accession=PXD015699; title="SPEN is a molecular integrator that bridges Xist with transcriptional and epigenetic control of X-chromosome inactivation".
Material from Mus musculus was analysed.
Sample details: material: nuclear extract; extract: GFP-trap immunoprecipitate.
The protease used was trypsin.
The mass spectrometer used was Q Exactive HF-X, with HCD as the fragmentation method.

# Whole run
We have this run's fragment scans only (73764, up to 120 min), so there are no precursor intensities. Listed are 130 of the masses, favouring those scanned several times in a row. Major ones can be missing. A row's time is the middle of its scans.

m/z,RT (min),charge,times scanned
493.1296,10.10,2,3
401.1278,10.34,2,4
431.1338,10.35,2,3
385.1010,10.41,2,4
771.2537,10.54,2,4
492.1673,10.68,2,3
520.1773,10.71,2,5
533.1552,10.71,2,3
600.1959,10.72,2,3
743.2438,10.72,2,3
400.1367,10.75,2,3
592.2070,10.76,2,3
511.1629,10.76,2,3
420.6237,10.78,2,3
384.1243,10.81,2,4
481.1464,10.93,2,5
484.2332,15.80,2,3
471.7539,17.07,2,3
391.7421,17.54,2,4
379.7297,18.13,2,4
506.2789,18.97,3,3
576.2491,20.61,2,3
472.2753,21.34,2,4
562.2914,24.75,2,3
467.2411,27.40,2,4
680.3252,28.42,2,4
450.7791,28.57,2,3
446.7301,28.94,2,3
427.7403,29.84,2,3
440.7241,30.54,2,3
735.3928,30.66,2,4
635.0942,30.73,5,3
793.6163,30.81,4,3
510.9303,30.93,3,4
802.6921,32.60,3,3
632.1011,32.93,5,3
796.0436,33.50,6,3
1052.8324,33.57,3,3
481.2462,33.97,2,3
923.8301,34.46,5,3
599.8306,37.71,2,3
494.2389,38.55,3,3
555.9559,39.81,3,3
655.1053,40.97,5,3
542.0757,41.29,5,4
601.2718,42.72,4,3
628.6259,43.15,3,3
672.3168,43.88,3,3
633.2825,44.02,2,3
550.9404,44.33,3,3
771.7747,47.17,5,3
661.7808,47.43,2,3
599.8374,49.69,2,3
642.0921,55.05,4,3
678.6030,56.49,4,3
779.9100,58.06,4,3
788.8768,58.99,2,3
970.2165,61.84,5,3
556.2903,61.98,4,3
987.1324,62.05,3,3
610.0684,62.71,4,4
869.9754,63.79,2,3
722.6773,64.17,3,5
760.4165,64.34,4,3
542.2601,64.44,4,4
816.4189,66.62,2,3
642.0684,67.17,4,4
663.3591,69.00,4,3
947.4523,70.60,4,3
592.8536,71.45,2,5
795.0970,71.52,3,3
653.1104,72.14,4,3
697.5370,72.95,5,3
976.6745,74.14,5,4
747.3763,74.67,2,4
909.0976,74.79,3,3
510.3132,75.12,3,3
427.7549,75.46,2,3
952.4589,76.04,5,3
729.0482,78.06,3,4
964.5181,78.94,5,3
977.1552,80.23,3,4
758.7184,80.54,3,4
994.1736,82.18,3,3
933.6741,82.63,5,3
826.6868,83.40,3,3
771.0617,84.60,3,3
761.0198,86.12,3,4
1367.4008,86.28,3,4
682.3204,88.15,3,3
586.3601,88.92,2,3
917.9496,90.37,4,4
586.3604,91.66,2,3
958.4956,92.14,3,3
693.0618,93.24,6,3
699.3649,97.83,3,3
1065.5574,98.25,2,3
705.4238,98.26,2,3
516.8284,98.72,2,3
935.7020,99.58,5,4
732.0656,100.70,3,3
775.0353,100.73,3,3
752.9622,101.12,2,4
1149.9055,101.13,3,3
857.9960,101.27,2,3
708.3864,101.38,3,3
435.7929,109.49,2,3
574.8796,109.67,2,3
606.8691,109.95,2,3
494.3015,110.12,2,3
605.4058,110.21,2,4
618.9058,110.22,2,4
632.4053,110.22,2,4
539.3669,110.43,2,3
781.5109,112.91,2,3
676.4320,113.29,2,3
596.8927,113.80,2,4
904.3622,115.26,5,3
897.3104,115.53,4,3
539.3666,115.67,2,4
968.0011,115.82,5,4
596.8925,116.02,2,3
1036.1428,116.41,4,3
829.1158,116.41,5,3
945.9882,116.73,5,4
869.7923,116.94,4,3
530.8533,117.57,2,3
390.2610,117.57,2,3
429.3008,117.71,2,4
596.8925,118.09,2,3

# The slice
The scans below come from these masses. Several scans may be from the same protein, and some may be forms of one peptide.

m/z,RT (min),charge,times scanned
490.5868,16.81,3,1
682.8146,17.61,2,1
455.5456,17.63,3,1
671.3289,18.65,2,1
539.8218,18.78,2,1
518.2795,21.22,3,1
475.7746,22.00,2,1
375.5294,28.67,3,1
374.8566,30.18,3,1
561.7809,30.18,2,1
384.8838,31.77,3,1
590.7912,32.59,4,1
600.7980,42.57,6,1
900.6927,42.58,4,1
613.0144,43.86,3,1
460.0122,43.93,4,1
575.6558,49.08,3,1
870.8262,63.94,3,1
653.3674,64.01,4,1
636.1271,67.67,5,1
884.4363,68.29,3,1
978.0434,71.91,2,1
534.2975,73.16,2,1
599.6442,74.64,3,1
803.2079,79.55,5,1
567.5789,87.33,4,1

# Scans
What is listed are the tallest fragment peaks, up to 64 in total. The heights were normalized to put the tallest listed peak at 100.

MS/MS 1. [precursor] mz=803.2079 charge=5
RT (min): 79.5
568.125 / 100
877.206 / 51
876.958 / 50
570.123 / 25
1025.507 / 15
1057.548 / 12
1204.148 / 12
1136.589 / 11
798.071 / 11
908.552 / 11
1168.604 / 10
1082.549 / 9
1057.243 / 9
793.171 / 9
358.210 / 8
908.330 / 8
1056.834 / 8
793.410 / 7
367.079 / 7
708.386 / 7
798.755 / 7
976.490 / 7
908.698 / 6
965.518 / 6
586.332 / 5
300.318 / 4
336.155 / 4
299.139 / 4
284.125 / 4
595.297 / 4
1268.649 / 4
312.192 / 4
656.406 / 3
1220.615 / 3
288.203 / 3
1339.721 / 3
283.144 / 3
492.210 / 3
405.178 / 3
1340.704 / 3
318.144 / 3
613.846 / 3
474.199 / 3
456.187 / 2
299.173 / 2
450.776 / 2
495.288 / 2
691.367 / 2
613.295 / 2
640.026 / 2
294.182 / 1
Putative peptide: no confident match

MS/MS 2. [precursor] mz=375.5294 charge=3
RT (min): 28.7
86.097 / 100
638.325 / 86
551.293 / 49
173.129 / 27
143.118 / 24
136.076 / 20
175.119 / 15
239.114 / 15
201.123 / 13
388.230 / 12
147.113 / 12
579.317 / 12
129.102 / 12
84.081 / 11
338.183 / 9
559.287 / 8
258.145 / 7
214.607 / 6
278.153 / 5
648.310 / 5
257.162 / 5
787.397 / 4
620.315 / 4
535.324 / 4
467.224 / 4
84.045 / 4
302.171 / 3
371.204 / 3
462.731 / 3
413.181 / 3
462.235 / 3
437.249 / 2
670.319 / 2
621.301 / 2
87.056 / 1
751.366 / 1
Putative peptide: VTHVEPWEK
P(correct): 0.99
Next best: n/a
Source protein: Pre-mRNA-splicing factor 38B (Prpf38b, Q80SY5)
Fragment ions: imm(E-H2O) = 84.045, imm(K-NH3) = 84.081, y1-H2O = 129.102, y1 = 147.113, a2 = 173.129, b2 = 201.123, y2-H2O = 258.145, b3 = 338.183, b4 = 437.249, y3 = 462.235, y7++ = 462.731, y4 = 559.287, y5-H2O = 670.319, y6 = 787.397

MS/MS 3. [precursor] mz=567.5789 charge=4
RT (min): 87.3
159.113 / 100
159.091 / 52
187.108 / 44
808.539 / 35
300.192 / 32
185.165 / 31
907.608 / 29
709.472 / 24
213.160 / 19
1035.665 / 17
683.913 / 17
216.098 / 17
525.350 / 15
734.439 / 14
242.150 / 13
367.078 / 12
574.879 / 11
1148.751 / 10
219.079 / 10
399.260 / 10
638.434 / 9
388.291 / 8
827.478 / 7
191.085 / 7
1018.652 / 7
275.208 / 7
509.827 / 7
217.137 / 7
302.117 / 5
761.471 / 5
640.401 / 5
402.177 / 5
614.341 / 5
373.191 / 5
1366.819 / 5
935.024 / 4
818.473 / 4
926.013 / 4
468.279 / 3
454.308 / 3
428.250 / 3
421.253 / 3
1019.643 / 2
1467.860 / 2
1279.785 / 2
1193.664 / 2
Putative peptide: SVIVSQWTSMLQVVALHLKK
P(correct): 0.99
Next best: n/a
Source protein: Transcription termination factor 2 (Ttf2, Q5NC05)
Fragment ions: imm(W) = 159.091, a2 = 159.113, internal-VI-CO = 185.165, b2 = 187.108, internal-SM-CO = 191.085, internal-VI = 213.160, internal-SQ = 216.098, internal-SM = 219.079, internal-LQ = 242.150, y2 = 275.208, b3 = 300.192, internal-MLQ = 373.191, y3 = 388.291, b4 = 399.260, internal-SQW = 402.177, internal-VALH = 421.253, internal-IVSQ = 428.250, y8++ = 454.308, b5-H2O = 468.279, y9-NH3++ = 509.827, y4 = 525.350, y10++ = 574.879, y5 = 638.434, y11++ = 640.401, y12++ = 683.913, y6 = 709.472, y13++ = 734.439, y7 = 808.539, y14-H2O++ = 818.473, y14++ = 827.478, y8 = 907.608, y16-H2O++ = 926.013, y16++ = 935.024, y9 = 1035.665, y10 = 1148.751, y11 = 1279.785, y12 = 1366.819, y13 = 1467.860

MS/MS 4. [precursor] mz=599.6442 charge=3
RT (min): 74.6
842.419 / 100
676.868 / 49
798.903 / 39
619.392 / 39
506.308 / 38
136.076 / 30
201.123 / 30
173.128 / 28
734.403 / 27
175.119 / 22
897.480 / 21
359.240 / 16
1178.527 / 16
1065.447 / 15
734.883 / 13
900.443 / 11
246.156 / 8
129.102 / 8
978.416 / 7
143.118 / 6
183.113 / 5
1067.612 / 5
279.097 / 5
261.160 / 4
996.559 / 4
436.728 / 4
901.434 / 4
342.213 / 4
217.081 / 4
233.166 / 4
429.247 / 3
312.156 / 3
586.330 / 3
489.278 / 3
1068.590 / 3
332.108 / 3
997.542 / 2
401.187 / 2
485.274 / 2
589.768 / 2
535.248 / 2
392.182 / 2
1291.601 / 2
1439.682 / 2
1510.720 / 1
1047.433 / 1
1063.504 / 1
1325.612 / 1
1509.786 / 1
Putative peptide: LSEDERAVYDIFLAR
P(correct): 0.99
Next best: n/a
Source protein: Transcription termination factor 2 (Ttf2, Q5NC05)
Fragment ions: imm(Y) = 136.076, a2 = 173.128, y1 = 175.119, b2-H2O = 183.113, b2 = 201.123, internal-SE = 217.081, internal-IF-CO = 233.166, y2 = 246.156, internal-IF = 261.160, internal-YD = 279.097, b3-H2O = 312.156, internal-SED = 332.108, y3-NH3 = 342.213, y3 = 359.240, b7-H2O++ = 392.182, b7++ = 401.187, y4-NH3 = 489.278, y4 = 506.308, b10++ = 589.768, y5 = 619.392, y11++ = 676.868, y13++ = 798.903, y14++ = 842.419, y7 = 897.480, b8 = 900.443, y8 = 996.559, b9 = 1063.504, b10 = 1178.527

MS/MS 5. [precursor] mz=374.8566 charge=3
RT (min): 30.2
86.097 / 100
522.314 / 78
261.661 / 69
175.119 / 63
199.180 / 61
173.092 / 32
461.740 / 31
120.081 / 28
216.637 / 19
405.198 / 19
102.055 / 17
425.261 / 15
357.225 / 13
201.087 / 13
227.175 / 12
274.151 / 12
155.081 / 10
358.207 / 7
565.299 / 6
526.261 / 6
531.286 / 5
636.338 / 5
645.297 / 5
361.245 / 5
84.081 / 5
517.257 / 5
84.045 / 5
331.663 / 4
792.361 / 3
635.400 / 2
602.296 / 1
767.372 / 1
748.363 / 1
Putative peptide: AELFDDTRR
P(correct): 0.99
Next best: n/a
Source protein: Transcription termination factor 2 (Ttf2, Q5NC05)
Fragment ions: imm(E-H2O) = 84.045, imm(L/I) = 86.097, imm(E) = 102.055, imm(F) = 120.081, a2 = 173.092, y1 = 175.119, b2 = 201.087, y3++ = 216.637, y4++ = 274.151, y5++ = 331.663, y6++ = 405.198, y7++ = 461.740, y8-H2O++ = 517.257, y8++ = 526.261, y5-NH3 = 645.297, y6-NH3 = 792.361

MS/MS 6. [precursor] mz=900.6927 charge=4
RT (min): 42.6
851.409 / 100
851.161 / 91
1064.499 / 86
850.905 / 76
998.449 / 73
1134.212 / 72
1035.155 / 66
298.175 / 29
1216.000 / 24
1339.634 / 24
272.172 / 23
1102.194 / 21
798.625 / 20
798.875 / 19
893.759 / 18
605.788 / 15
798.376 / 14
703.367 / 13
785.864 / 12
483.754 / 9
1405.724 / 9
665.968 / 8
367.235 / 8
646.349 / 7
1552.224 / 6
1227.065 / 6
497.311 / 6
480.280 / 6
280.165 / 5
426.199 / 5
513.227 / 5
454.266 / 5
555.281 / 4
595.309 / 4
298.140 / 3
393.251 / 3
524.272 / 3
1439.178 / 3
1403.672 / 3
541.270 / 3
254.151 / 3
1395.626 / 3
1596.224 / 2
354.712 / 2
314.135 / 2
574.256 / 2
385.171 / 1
Putative peptide: AKPLSPEAQPKEEAKPEAEFPDEDEETRLYR
P(correct): 0.90
Next best: n/a
Source protein: RNA-binding protein 33 (Rbm33, Q9CXK9)
Fragment ions: b3-NH3 = 280.165, internal-PEA = 298.140, internal-PLS = 298.175, internal-SPE = 314.135, y5++ = 354.712, internal-SPEA = 385.171, b4-NH3 = 393.251, internal-PEAQ = 426.199, b5-NH3 = 480.280, y7++ = 483.754, b5 = 497.311, internal-PLSPE = 524.272, y8++ = 541.270, internal-PKEEA = 555.281, internal-PLSPEA = 595.309, y9++ = 605.788, y16+++ = 665.968, b13++ = 703.367, y29++++ = 850.905, y29++++ 13C = 851.161, y29++++ 13C2 = 851.409, y16++ = 998.449, y26+++ = 1035.155, y8-NH3 = 1064.499, y29+++ = 1134.212, y20++ = 1227.065, y22++ = 1339.634, y23++ = 1403.672, b13 = 1405.724, y24++ = 1439.178, y26++ = 1552.224

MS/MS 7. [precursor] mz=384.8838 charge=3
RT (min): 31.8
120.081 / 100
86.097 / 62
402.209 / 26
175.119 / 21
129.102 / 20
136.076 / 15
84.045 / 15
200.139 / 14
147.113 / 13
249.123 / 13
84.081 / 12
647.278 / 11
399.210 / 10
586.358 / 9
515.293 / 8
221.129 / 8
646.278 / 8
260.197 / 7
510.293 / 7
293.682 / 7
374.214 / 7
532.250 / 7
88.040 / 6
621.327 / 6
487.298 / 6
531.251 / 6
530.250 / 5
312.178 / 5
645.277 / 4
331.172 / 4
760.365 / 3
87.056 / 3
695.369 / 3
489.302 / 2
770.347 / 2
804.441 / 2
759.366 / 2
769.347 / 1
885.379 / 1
Putative peptide: SRSALQSYLK
P(correct): 0.99
Next best: n/a
Source protein: Transcription termination factor 2 (Ttf2, Q5NC05)
Fragment ions: imm(Q-NH3) = 84.045, imm(K-NH3) = 84.081, imm(L/I) = 86.097, y1-H2O = 129.102, imm(Y) = 136.076, y1 = 147.113, y2 = 260.197, b3 = 331.172, a4 = 374.214, b4 = 402.209, a5 = 487.298, y4 = 510.293, b5 = 515.293, y5-NH3 = 621.327

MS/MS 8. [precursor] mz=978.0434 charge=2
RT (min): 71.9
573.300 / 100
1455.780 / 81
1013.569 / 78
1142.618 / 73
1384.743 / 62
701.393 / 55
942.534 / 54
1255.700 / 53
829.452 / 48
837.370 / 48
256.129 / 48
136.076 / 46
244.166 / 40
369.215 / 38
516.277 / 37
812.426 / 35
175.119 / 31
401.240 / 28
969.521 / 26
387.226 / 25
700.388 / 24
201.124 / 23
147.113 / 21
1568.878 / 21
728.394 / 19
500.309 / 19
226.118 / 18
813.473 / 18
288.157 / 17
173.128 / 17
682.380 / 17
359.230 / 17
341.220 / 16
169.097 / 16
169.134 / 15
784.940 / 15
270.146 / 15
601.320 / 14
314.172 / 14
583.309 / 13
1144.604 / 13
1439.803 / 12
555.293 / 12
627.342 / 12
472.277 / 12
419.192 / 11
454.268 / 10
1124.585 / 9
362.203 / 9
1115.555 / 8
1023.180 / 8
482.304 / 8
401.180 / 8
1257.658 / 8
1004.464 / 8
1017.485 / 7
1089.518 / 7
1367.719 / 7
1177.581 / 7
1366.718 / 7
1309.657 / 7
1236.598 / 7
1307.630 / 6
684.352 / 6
Putative peptide: VSSLLAELEAIQKGPGSQK
P(correct): 0.99
Next best: n/a
Source protein: Transcription termination factor 2 (Ttf2, Q5NC05)
Fragment ions: y1 = 147.113, b2-H2O = 169.097, internal-SL-CO = 173.128, internal-SL = 201.124, b3-H2O = 256.129, internal-SSL-H2O = 270.146, internal-SSL = 288.157, internal-LAE = 314.172, a4 = 359.230, y3 = 362.203, b4-H2O = 369.215, b4 = 387.226, internal-SSLL = 401.240, b5 = 500.309, y5 = 516.277, y6-H2O = 555.293, y6 = 573.300, b7-H2O = 682.380, b7 = 700.388, y7 = 701.393, y14++ = 728.394, y15++ = 784.940, y8-NH3 = 812.426, b8 = 813.473, y8 = 829.452, y9 = 942.534, y11 = 1142.618, y12 = 1255.700, y13-NH3 = 1367.719, y13 = 1384.743, b14 = 1439.803, y14 = 1455.780, y15 = 1568.878

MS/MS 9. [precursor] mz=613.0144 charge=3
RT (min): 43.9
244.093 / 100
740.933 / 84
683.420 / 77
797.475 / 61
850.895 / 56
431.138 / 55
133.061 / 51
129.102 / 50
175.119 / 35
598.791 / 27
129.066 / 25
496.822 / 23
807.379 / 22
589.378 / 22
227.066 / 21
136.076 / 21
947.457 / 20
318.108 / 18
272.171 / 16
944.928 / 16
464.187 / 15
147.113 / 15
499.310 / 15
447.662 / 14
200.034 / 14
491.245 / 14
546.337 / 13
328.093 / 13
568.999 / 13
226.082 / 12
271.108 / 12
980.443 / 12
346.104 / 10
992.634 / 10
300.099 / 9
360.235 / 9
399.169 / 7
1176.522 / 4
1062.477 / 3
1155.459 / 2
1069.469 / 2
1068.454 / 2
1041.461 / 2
Putative peptide: DQLDSTGKPLVALPARR
P(correct): 0.90
Next best: n/a
Source protein: Transcription termination factor 2 (Ttf2, Q5NC05)
Fragment ions: y1 = 175.119, b2-H2O = 226.082, b2-NH3 = 227.066, b2 = 244.093, y9++ = 496.822, y4 = 499.310, y11++ = 589.378, y14++ = 740.933, y15++ = 797.475, y9 = 992.634

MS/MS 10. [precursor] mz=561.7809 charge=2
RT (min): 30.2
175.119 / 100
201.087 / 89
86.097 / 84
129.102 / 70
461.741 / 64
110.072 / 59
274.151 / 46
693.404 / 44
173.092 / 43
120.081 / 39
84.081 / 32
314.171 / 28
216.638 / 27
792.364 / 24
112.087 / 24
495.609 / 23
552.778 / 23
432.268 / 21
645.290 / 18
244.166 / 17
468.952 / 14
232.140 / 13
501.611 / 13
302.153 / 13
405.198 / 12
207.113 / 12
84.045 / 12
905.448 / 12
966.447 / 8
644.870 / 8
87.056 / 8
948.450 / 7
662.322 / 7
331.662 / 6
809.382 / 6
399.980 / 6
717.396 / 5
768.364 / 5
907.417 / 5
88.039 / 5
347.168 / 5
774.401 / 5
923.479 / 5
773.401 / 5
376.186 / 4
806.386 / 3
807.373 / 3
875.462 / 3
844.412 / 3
Same neutral mass as scan 5, at another charge and at about the same time. Recurring here: scan 5's b2, y1, y4++, y5++, y6++ and y7++.
Putative peptide: AELFDDTRR
P(correct): 0.99
Next best: n/a
Source protein: Transcription termination factor 2 (Ttf2, Q5NC05)
Fragment ions: imm(E-H2O) = 84.045, imm(L/I) = 86.097, imm(D) = 88.039, imm(R-NH3) = 112.087, imm(F) = 120.081, a2 = 173.092, y1 = 175.119, b2 = 201.087, y4++ = 274.151, b3 = 314.171, y5++ = 331.662, internal-LFD = 376.186, y6++ = 405.198, y3 = 432.268, y7++ = 461.741, parent-H2O++ = 552.778, y5-NH3 = 645.290, y5 = 662.322, y6-NH3 = 792.364, y7-NH3 = 905.448, b8 = 948.450

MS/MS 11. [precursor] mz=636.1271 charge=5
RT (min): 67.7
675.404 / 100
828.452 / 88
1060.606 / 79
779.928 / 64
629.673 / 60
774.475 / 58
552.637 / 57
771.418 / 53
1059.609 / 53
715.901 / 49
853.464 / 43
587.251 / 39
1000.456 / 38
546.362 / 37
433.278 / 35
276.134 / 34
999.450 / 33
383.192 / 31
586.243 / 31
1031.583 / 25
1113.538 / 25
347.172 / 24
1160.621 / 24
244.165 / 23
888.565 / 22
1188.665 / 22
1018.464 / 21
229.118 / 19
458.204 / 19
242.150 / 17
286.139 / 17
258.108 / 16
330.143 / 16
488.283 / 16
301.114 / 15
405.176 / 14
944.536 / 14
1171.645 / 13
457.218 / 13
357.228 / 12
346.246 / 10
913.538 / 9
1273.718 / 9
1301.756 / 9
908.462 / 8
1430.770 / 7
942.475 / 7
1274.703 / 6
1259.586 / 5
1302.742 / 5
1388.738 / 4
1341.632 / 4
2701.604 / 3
Putative peptide: no reliable match
Seems to contain ions of: QAFQELQGDLVELSKAK [z=3] - y3 = 346.246, b3 = 347.172, y4 = 433.278, y5 = 546.362, y6 = 675.404, y7 = 774.475, y10 = 1059.609

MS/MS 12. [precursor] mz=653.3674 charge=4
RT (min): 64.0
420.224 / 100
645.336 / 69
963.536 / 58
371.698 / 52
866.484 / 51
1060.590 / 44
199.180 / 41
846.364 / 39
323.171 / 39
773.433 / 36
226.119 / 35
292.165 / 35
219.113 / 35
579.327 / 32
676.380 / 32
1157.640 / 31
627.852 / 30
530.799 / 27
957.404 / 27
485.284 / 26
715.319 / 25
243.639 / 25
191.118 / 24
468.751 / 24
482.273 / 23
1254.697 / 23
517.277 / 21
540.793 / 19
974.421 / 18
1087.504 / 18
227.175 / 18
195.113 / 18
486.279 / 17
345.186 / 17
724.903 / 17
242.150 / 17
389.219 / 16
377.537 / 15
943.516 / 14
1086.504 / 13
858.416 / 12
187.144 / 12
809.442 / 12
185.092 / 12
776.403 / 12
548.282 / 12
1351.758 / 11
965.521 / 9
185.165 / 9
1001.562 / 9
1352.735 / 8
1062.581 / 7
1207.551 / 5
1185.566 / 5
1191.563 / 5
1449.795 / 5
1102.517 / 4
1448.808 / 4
Putative peptide: LIPPPQPQPPPPPPPPPPQQQPIR
P(correct): 0.90
Next best: n/a
Source protein: RNA-binding protein 33 (Rbm33, Q9CXK9)
Fragment ions: a2 = 199.180, b2 = 227.175, internal-PPP = 292.165, internal-PPQ = 323.171, internal-PPPP = 389.219, internal-PPPQ = 420.224, y8++ = 482.273, internal-PPPQP = 517.277, y9++ = 530.799, internal-PPQPQ = 548.282, y10++ = 579.327, y11++ = 627.852, internal-PPPQPQ = 645.336, y12++ = 676.380, y13++ = 724.903, y14++ = 773.433, y7 = 866.484, y8 = 963.536, y9 = 1060.590, y10 = 1157.640, y11 = 1254.697, y12 = 1351.758, y13 = 1448.808

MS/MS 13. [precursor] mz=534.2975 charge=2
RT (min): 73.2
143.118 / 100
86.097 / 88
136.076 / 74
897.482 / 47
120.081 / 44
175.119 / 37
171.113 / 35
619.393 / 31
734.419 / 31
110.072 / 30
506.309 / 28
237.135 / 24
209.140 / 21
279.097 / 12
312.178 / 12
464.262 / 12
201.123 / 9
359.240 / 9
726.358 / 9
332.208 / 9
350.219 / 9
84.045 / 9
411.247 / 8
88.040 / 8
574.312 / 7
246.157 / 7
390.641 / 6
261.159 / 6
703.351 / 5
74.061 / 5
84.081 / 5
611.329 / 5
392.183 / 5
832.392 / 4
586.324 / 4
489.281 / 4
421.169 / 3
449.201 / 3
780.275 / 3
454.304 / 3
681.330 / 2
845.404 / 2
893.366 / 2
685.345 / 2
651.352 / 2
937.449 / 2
Relative to scan 4, the neutral mass is about 729.33 Da lighter. Shared peaks include that scan's y1, y2, y3, y4, y5 and y7. Moved by the same mass: scan 4's b8 to 171.113 (b2 here), b10 to 449.201 (b4 here).
Putative peptide: AVYDIFLAR
P(correct): 0.99
Next best: n/a
Source protein: Transcription termination factor 2 (Ttf2, Q5NC05)
Fragment ions: imm(L/I) = 86.097, imm(D) = 88.040, imm(F) = 120.081, imm(Y) = 136.076, a2 = 143.118, b2 = 171.113, y1 = 175.119, y2 = 246.157, internal-IF = 261.159, internal-YD = 279.097, y3 = 359.240, internal-YDI = 392.183, b4 = 449.201, y4-NH3 = 489.281, y4 = 506.309, y5 = 619.393, y6 = 734.419, y7 = 897.482

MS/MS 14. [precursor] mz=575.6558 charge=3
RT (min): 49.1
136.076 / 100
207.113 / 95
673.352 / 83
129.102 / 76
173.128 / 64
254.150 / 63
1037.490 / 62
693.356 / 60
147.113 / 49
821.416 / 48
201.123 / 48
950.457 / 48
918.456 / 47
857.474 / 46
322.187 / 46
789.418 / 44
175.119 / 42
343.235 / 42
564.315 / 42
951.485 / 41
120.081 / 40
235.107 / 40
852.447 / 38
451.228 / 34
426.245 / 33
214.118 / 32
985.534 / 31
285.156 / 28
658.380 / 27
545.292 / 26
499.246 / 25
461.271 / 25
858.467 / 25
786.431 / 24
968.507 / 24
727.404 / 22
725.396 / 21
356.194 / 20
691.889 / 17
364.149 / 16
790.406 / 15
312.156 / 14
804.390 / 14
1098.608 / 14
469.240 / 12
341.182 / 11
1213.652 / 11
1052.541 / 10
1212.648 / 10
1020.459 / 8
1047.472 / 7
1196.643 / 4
Putative peptide: GTLAAVNIQALPDKGEK
P(correct): 0.99
Next best: n/a
Source protein: Transcription termination factor 2 (Ttf2, Q5NC05)
Fragment ions: y1-H2O = 129.102, y1 = 147.113, b3-H2O = 254.150, internal-AVN = 285.156, internal-PDK = 341.182, internal-NIQ = 356.194, y4 = 461.271, y6 = 673.352, y13++ = 691.889, b15++ = 725.396, y14++ = 727.404, y7 = 786.431, y8 = 857.474, y9-NH3 = 968.507, y9 = 985.534, y10 = 1098.608, y11 = 1212.648, y11 13C = 1213.652
Probably co-isolated: LSEQELEFR [z=2] - y1 = 175.119, b2 = 201.123, y2 = 322.187, y3 = 451.228, y4 = 564.315, y5 = 693.356, y6 = 821.416, y7 = 950.457, y8 = 1037.490

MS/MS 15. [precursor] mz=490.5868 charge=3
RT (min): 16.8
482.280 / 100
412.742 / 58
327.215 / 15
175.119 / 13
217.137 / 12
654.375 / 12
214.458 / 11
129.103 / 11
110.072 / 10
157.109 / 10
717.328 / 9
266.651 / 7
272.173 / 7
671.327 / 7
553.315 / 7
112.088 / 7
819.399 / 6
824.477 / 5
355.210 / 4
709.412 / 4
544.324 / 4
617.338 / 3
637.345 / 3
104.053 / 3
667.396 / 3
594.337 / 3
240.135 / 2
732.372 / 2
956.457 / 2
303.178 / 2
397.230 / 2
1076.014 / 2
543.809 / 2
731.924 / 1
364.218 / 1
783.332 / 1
Putative peptide: KGSLQHSDQSVQR
P(correct): 0.90
Next best: n/a
Source protein: Transcription termination factor 2 (Ttf2, Q5NC05)
Fragment ions: imm(H) = 110.072, imm(R-NH3) = 112.088, y1-H2O = 157.109, y1 = 175.119, y2 = 303.178, y5 = 617.338, y12++ = 671.327, y6 = 732.372, y7 = 819.399, y8 = 956.457

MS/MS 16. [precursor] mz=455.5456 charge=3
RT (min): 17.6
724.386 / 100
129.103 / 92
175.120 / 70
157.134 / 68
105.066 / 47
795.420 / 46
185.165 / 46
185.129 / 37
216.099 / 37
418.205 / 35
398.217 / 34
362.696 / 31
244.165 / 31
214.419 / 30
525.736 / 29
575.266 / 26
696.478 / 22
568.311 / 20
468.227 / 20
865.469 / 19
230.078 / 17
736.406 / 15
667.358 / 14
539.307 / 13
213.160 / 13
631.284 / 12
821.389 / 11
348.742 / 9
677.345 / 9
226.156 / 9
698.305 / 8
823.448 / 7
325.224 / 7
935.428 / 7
Putative peptide: SQVDNGSMKGGER
P(correct): 0.99
Next best: n/a
Source protein: Transcription termination factor 2 (Ttf2, Q5NC05)
Fragment ions: y1 = 175.120, b2 = 216.099, y4 = 418.205, y9++ = 468.227, y10++ = 525.736, y11++ = 575.266, y6 = 677.345, y8 = 821.389, y9 = 935.428

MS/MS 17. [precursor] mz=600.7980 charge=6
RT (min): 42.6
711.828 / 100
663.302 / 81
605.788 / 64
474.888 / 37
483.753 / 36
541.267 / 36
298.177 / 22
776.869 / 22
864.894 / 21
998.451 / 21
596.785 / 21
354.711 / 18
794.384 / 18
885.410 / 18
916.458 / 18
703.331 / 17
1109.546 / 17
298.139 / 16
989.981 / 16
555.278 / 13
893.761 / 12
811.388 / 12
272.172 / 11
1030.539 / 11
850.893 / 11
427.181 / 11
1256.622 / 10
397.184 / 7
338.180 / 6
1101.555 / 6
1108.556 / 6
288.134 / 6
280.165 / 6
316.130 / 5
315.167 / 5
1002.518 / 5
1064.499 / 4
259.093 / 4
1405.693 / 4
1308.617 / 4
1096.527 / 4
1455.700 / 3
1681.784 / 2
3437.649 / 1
The same neutral mass as scan 6, at another charge and at about the same time. The peaks in common include that scan's y5++, y7++, y8++, y9++ and y16++.
Putative peptide: AKPLSPEAQPKEEAKPEAEFPDEDEETRLYR
P(correct): 0.90
Next best: n/a
Source protein: RNA-binding protein 33 (Rbm33, Q9CXK9)
Fragment ions: internal-EE = 259.093, b3-NH3 = 280.165, internal-PEA = 298.139, internal-PLS = 298.177, y2 = 338.180, y5++ = 354.711, internal-PEAE = 427.181, y11+++ = 474.888, y7++ = 483.753, y8++ = 541.267, internal-PKEEA = 555.278, y9-H2O++ = 596.785, y9++ = 605.788, y10++ = 663.302, y11++ = 711.828, y14++ = 885.410, y16++ = 998.451, b10-NH3 = 1002.518, y8-NH3 = 1064.499, b24-H2O++ = 1308.617

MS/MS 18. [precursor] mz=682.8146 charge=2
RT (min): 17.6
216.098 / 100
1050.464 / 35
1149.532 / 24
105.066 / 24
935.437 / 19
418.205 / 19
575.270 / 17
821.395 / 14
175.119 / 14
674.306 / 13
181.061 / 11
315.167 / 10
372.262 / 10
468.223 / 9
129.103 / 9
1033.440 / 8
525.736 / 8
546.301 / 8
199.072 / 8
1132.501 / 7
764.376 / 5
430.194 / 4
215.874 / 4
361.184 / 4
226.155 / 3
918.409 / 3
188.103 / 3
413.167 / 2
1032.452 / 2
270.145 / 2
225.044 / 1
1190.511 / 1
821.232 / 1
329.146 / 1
Same neutral mass as scan 16, at another charge and at about the same time. Recurring here: that scan's b2, y1, y4, y8, y9, y9++, y10++ and y11++.
Putative peptide: SQVDNGSMKGGER
P(correct): 0.99
Next best: n/a
Source protein: Transcription termination factor 2 (Ttf2, Q5NC05)
Fragment ions: y1 = 175.119, a2 = 188.103, b2-NH3 = 199.072, b2 = 216.098, b3 = 315.167, internal-VDN = 329.146, y3 = 361.184, b4-NH3 = 413.167, y4 = 418.205, b4 = 430.194, y9++ = 468.223, y10++ = 525.736, y5 = 546.301, y11++ = 575.270, parent-NH3++ = 674.306, y7 = 764.376, y8 = 821.395, y9-NH3 = 918.409, y9 = 935.437, y10-H2O = 1032.452, y10-NH3 = 1033.440, y10 = 1050.464, y11-NH3 = 1132.501, y11 = 1149.532, b12 = 1190.511

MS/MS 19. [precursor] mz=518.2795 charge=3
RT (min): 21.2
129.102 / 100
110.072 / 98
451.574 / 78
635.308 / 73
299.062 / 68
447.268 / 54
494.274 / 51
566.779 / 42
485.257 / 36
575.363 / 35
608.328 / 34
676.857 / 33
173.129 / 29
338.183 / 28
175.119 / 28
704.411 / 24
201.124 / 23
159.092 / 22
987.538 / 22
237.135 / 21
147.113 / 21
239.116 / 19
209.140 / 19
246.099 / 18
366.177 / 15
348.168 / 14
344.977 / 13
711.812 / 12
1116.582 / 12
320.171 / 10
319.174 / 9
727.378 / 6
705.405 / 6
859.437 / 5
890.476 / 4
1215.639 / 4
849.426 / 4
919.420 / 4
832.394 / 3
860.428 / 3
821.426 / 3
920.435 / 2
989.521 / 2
Relative to scan 2, the neutral mass is about 428.25 Da heavier. Shared peaks include scan 2's b2, b3 and y1. Moved by the same mass, divided by the ion's charge: that scan's y4 to 987.538 (y8 here), y6 to 1215.639 (y10 here), y7++ to 676.857 (y11++ here).
Putative peptide: VTHVEPWEKGSRK
P(correct): 0.99
Next best: n/a
Source protein: Pre-mRNA-splicing factor 38B (Prpf38b, Q80SY5)
Fragment ions: imm(H) = 110.072, y1-H2O = 129.102, y1 = 147.113, imm(W) = 159.092, a2 = 173.129, b2 = 201.124, internal-HV-CO = 209.140, internal-HV = 237.135, internal-TH = 239.116, b3-H2O = 320.171, b3 = 338.183, internal-HVE-H2O = 348.168, internal-HVE = 366.177, y4 = 447.268, y11+++ = 451.574, y12+++ = 485.257, y8++ = 494.274, y5 = 575.363, y10++ = 608.328, y11++ = 676.857, y6 = 704.411, y12++ = 727.378, a7 = 821.426, b7 = 849.426, y8 = 987.538, y9 = 1116.582, y10 = 1215.639

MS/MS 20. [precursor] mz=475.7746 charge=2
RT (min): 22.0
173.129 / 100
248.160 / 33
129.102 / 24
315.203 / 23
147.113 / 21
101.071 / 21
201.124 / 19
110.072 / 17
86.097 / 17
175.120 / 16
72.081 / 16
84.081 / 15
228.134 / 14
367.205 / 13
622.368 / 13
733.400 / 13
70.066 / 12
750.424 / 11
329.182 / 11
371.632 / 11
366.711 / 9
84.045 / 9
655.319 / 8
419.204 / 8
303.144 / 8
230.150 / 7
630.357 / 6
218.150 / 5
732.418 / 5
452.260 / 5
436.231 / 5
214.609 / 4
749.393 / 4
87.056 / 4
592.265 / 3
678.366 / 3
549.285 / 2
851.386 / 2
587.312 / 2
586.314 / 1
Putative peptide: SIQGIHPAK
P(correct): 0.99
Next best: n/a
Source protein: RNA-binding protein 33 (Rbm33, Q9CXK9)
Fragment ions: imm(P) = 70.066, imm(Q-NH3) = 84.045, imm(K-NH3) = 84.081, imm(L/I) = 86.097, imm(Q) = 101.071, imm(H) = 110.072, y1-H2O = 129.102, y1 = 147.113, a2 = 173.129, b2 = 201.124, y2 = 218.150, y3 = 315.203, b3 = 329.182, b7++ = 367.205, internal-QGIH = 436.231, y4 = 452.260, y6 = 622.368, b7 = 733.400, y7 = 750.424

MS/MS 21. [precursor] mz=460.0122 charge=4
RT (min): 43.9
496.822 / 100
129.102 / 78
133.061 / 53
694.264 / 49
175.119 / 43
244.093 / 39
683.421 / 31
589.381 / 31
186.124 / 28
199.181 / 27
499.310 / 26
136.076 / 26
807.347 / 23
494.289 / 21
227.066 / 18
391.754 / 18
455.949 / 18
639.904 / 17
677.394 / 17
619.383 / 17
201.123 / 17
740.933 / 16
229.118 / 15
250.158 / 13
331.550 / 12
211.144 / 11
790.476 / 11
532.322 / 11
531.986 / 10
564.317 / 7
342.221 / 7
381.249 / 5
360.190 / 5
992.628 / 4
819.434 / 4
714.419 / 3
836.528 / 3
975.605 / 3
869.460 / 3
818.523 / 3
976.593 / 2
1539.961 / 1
The same neutral mass as scan 9, in a different charge state and at about the same time. Recurring here: scan 9's b2, y1, y4, y9, y9++, y11++ and y14++.
Putative peptide: DQLDSTGKPLVALPARR
P(correct): 0.99
Next best: n/a
Source protein: Transcription termination factor 2 (Ttf2, Q5NC05)
Fragment ions: y1 = 175.119, internal-GK = 186.124, internal-LD-CO = 201.123, internal-PL = 211.144, b2-NH3 = 227.066, internal-LD = 229.118, b2 = 244.093, y4++ = 250.158, y9+++ = 331.550, y6++ = 342.221, internal-PLVA = 381.249, y7++ = 391.754, y13+++ = 455.949, y14+++ = 494.289, y9++ = 496.822, y4 = 499.310, y15+++ = 531.986, y15+++ 13C = 532.322, y11++ = 589.381, y12++ = 639.904, y14++ = 740.933, y9-NH3 = 975.605, y9 = 992.628

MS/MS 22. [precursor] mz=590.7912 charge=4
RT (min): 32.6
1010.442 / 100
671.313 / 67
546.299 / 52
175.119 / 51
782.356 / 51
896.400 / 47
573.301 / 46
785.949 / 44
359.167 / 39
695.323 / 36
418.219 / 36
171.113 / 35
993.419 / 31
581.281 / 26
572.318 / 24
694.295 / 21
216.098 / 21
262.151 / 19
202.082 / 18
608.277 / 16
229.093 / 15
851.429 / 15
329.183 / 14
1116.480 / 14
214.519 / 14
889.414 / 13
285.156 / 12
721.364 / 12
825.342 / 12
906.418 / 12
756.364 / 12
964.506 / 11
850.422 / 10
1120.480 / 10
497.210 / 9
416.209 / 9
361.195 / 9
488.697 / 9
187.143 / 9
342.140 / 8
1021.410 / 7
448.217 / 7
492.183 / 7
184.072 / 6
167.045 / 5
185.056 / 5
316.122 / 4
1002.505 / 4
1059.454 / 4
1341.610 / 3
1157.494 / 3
Putative peptide: QGHGEVLQGIPKGPHMSESESR
P(correct): 0.90
Next best: n/a
Source protein: Transcription termination factor 2 (Ttf2, Q5NC05)
Fragment ions: y1 = 175.119, y2 = 262.151, b8-H2O++ = 416.209, b5-NH3 = 492.183, b6 = 608.277, y12++ = 671.313, y6 = 694.295, b7 = 721.364, y14++ = 756.364, y7 = 825.342, b9-NH3 = 889.414, b10-NH3 = 1002.505, y9 = 1059.454, y10 = 1116.480, y12 = 1341.610
Probably co-isolated: AVNNSNYGWR [z=2] - b2 = 171.113, b3 = 285.156, y3 = 418.219, y4 = 581.281, y5 = 695.323, y6 = 782.356, y7 = 896.400, y8 = 1010.442

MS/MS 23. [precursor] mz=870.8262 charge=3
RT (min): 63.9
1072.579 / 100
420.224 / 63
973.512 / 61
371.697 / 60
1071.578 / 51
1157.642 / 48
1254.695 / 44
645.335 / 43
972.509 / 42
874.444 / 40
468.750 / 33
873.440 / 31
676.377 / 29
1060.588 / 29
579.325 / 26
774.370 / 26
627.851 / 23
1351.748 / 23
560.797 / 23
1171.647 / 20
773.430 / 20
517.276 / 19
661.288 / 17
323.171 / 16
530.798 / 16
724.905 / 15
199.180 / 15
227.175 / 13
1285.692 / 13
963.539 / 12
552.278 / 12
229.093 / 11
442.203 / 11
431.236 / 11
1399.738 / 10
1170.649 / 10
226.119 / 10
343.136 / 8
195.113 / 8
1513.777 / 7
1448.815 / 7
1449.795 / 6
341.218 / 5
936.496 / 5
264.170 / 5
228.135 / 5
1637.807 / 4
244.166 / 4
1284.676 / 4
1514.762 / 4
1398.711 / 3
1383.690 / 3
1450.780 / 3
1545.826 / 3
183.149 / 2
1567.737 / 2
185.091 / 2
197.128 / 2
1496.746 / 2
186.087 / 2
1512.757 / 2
The same neutral mass as scan 12, in a different charge state and at about the same time. The peaks in common include scan 12's y10, y10++, y11, y11++, y12, y12++, y13++ and y14++.
Putative peptide: LIPPPQPQPPPPPPPPPPQQQPIR
P(correct): 0.90
Next best: n/a
Source protein: RNA-binding protein 33 (Rbm33, Q9CXK9)
Fragment ions: a2 = 199.180, b2 = 227.175, internal-PPQ = 323.171, internal-PPPQ = 420.224, internal-PPPQP = 517.276, y9++ = 530.798, y10++ = 579.325, y11++ = 627.851, internal-PPPQPQ = 645.335, y12++ = 676.377, y13++ = 724.905, y14++ = 773.430, y8 = 963.539, y9 = 1060.588, y10 = 1157.642, y11 = 1254.695, y12 = 1351.748

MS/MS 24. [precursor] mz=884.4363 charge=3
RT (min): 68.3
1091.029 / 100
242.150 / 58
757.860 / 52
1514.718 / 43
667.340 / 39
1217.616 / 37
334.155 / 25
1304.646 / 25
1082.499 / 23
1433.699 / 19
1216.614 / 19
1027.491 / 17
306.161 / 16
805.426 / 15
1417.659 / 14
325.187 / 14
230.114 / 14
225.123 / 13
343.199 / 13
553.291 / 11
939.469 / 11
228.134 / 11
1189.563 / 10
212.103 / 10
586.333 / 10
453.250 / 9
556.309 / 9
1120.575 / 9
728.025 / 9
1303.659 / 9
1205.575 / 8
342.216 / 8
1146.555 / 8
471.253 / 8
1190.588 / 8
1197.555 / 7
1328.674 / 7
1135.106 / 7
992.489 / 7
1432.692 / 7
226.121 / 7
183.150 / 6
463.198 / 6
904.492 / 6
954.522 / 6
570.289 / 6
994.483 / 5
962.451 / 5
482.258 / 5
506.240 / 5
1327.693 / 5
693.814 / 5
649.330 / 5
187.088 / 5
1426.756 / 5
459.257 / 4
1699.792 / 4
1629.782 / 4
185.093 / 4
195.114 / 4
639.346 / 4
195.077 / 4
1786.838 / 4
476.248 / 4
Putative peptide: LQTQPPSLSGQPPMYSGTLDCFRK
P(correct): 0.90
Next best: n/a
Source protein: Mitochondrial carnitine/acylcarnitine carrier protein (Slc25a20, Q9Z2Z6)
Fragment ions: internal-PS = 185.093, internal-PP = 195.114, internal-QT-H2O = 212.103, b2-NH3 = 225.123, internal-QT = 230.114, b2 = 242.150, b3-H2O = 325.187, b3 = 343.199, b4-H2O = 453.250, b4 = 471.253, internal-PPSLS = 482.258, y4 = 553.291, internal-PSLSGQ = 570.289, y13++ = 757.860, y8 = 939.469, b10-NH3 = 992.489, y20-NH3++ = 1082.499, y20++ = 1091.029, b11-NH3 = 1120.575, y21-NH3++ = 1146.555, y10 = 1189.563, y22++ = 1205.575, b12-H2O = 1216.614, b12-NH3 = 1217.616, y12 = 1417.659, y13 = 1514.718, y15 = 1699.792, y16 = 1786.838

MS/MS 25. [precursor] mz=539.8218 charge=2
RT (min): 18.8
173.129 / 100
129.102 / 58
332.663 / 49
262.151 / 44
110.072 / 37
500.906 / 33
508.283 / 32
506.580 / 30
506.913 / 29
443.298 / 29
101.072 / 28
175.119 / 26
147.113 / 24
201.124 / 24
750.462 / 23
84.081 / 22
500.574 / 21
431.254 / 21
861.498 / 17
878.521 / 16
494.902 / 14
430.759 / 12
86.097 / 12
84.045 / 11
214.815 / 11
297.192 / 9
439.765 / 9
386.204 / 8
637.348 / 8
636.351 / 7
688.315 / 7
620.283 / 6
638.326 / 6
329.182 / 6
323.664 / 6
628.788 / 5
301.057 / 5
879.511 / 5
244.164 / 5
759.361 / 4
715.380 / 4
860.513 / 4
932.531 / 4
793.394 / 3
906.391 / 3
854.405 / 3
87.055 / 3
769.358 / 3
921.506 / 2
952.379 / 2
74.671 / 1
Compared with scan 20, the neutral mass is about 128.09 Da heavier. Shared peaks include that scan's b2, b3 and y1. Shifted by that mass: scan 20's y3 to 443.298 (y4 here), y6 to 750.462 (y7 here), y7 to 878.521 (y8 here).
Putative peptide: SIQGIHPAKK
P(correct): 0.99
Next best: n/a
Source protein: RNA-binding protein 33 (Rbm33, Q9CXK9)
Fragment ions: imm(Q-NH3) = 84.045, imm(K-NH3) = 84.081, imm(L/I) = 86.097, imm(Q) = 101.072, imm(H) = 110.072, y1-H2O = 129.102, y1 = 147.113, a2 = 173.129, b2 = 201.124, internal-PAK = 297.192, b3 = 329.182, b4 = 386.204, y8-NH3++ = 431.254, y8++ = 439.765, y4 = 443.298, b6 = 636.351, y7 = 750.462, y8-NH3 = 861.498, y8 = 878.521, b9 = 932.531

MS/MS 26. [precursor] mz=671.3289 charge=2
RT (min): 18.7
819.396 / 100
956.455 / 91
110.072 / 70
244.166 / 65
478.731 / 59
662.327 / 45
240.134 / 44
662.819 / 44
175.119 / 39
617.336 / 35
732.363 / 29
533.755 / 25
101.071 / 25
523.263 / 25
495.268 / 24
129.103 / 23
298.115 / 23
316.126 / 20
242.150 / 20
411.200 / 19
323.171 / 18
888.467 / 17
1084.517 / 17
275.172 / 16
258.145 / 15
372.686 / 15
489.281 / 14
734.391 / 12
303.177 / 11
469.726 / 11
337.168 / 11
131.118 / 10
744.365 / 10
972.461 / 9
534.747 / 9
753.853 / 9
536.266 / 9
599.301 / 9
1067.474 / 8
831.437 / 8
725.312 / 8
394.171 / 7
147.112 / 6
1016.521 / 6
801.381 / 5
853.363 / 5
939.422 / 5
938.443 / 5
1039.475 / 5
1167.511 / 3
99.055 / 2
Relative to scan 15, the neutral mass is about 128.10 Da lighter. The peaks in common include scan 15's y1, y2, y5, y6, y7 and y8.
Putative peptide: GSLQHSDQSVQR
P(correct): 0.99
Next best: n/a
Source protein: Transcription termination factor 2 (Ttf2, Q5NC05)
Fragment ions: imm(Q) = 101.071, imm(H) = 110.072, y1 = 175.119, b3-H2O = 240.134, internal-LQ = 242.150, b3 = 258.145, y2 = 303.177, y8-H2O++ = 469.726, y8++ = 478.731, y4 = 489.281, a5 = 495.268, b5 = 523.263, y9-H2O++ = 533.755, y10++ = 599.301, y5 = 617.336, parent-H2O++ = 662.327, parent-NH3++ = 662.819, y6 = 732.363, y7-H2O = 801.381, y7 = 819.396, y8-H2O = 938.443, y8-NH3 = 939.422, y8 = 956.455, b10 = 1039.475, y9 = 1084.517

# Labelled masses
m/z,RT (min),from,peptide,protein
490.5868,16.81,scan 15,KGSLQHSDQSVQR,Ttf2
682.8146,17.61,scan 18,SQVDNGSMKGGER,Ttf2
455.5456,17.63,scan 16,SQVDNGSMKGGER,Ttf2
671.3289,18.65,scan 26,GSLQHSDQSVQR,Ttf2
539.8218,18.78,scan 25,SIQGIHPAKK,Rbm33
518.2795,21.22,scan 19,VTHVEPWEKGSRK,Prpf38b
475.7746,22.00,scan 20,SIQGIHPAK,Rbm33
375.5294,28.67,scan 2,VTHVEPWEK,Prpf38b
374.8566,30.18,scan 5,AELFDDTRR,Ttf2
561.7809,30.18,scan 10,AELFDDTRR,Ttf2
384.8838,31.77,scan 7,SRSALQSYLK,Ttf2
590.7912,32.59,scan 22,QGHGEVLQGIPKGPHMSESESR,Ttf2
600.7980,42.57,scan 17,AKPLSPEAQPKEEAKPEAEFPDEDEETRLYR,Rbm33
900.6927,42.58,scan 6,AKPLSPEAQPKEEAKPEAEFPDEDEETRLYR,Rbm33
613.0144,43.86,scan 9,DQLDSTGKPLVALPARR,Ttf2
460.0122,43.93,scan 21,DQLDSTGKPLVALPARR,Ttf2
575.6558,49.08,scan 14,GTLAAVNIQALPDKGEK,Ttf2
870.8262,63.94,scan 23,LIPPPQPQPPPPPPPPPPQQQPIR,Rbm33
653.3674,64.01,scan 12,LIPPPQPQPPPPPPPPPPQQQPIR,Rbm33
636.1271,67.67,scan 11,unknown,-
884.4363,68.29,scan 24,LQTQPPSLSGQPPMYSGTLDCFRK,Slc25a20
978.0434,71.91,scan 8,VSSLLAELEAIQKGPGSQK,Ttf2
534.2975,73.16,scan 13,AVYDIFLAR,Ttf2
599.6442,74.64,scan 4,LSEDERAVYDIFLAR,Ttf2
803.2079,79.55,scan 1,unknown,-
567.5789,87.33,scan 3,SVIVSQWTSMLQVVALHLKK,Ttf2

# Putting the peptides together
- Scans 2 and 19: 2 peptides of Pre-mRNA-splicing factor 38B (Prpf38b, Q80SY5). These scans cover residues 94-106 of its 542 residues.
- Scans 3, 4, 5, 7, 8, 9, 10, 13, 14, 15, 16, 18, 21, 22 and 26: 12 peptides of Transcription termination factor 2 (Ttf2, Q5NC05). These scans cover residues 217-238, 357-369, 402-418, 772-784, 799-815, 823-847, 957-965 and 969-1007 of its 1138 residues.
- Scans 6, 12, 17, 20, 23 and 25: 4 peptides of RNA-binding protein 33 (Rbm33, Q9CXK9). These scans cover residues 360-383, 812-842 and 1114-1123 of its 1231 residues.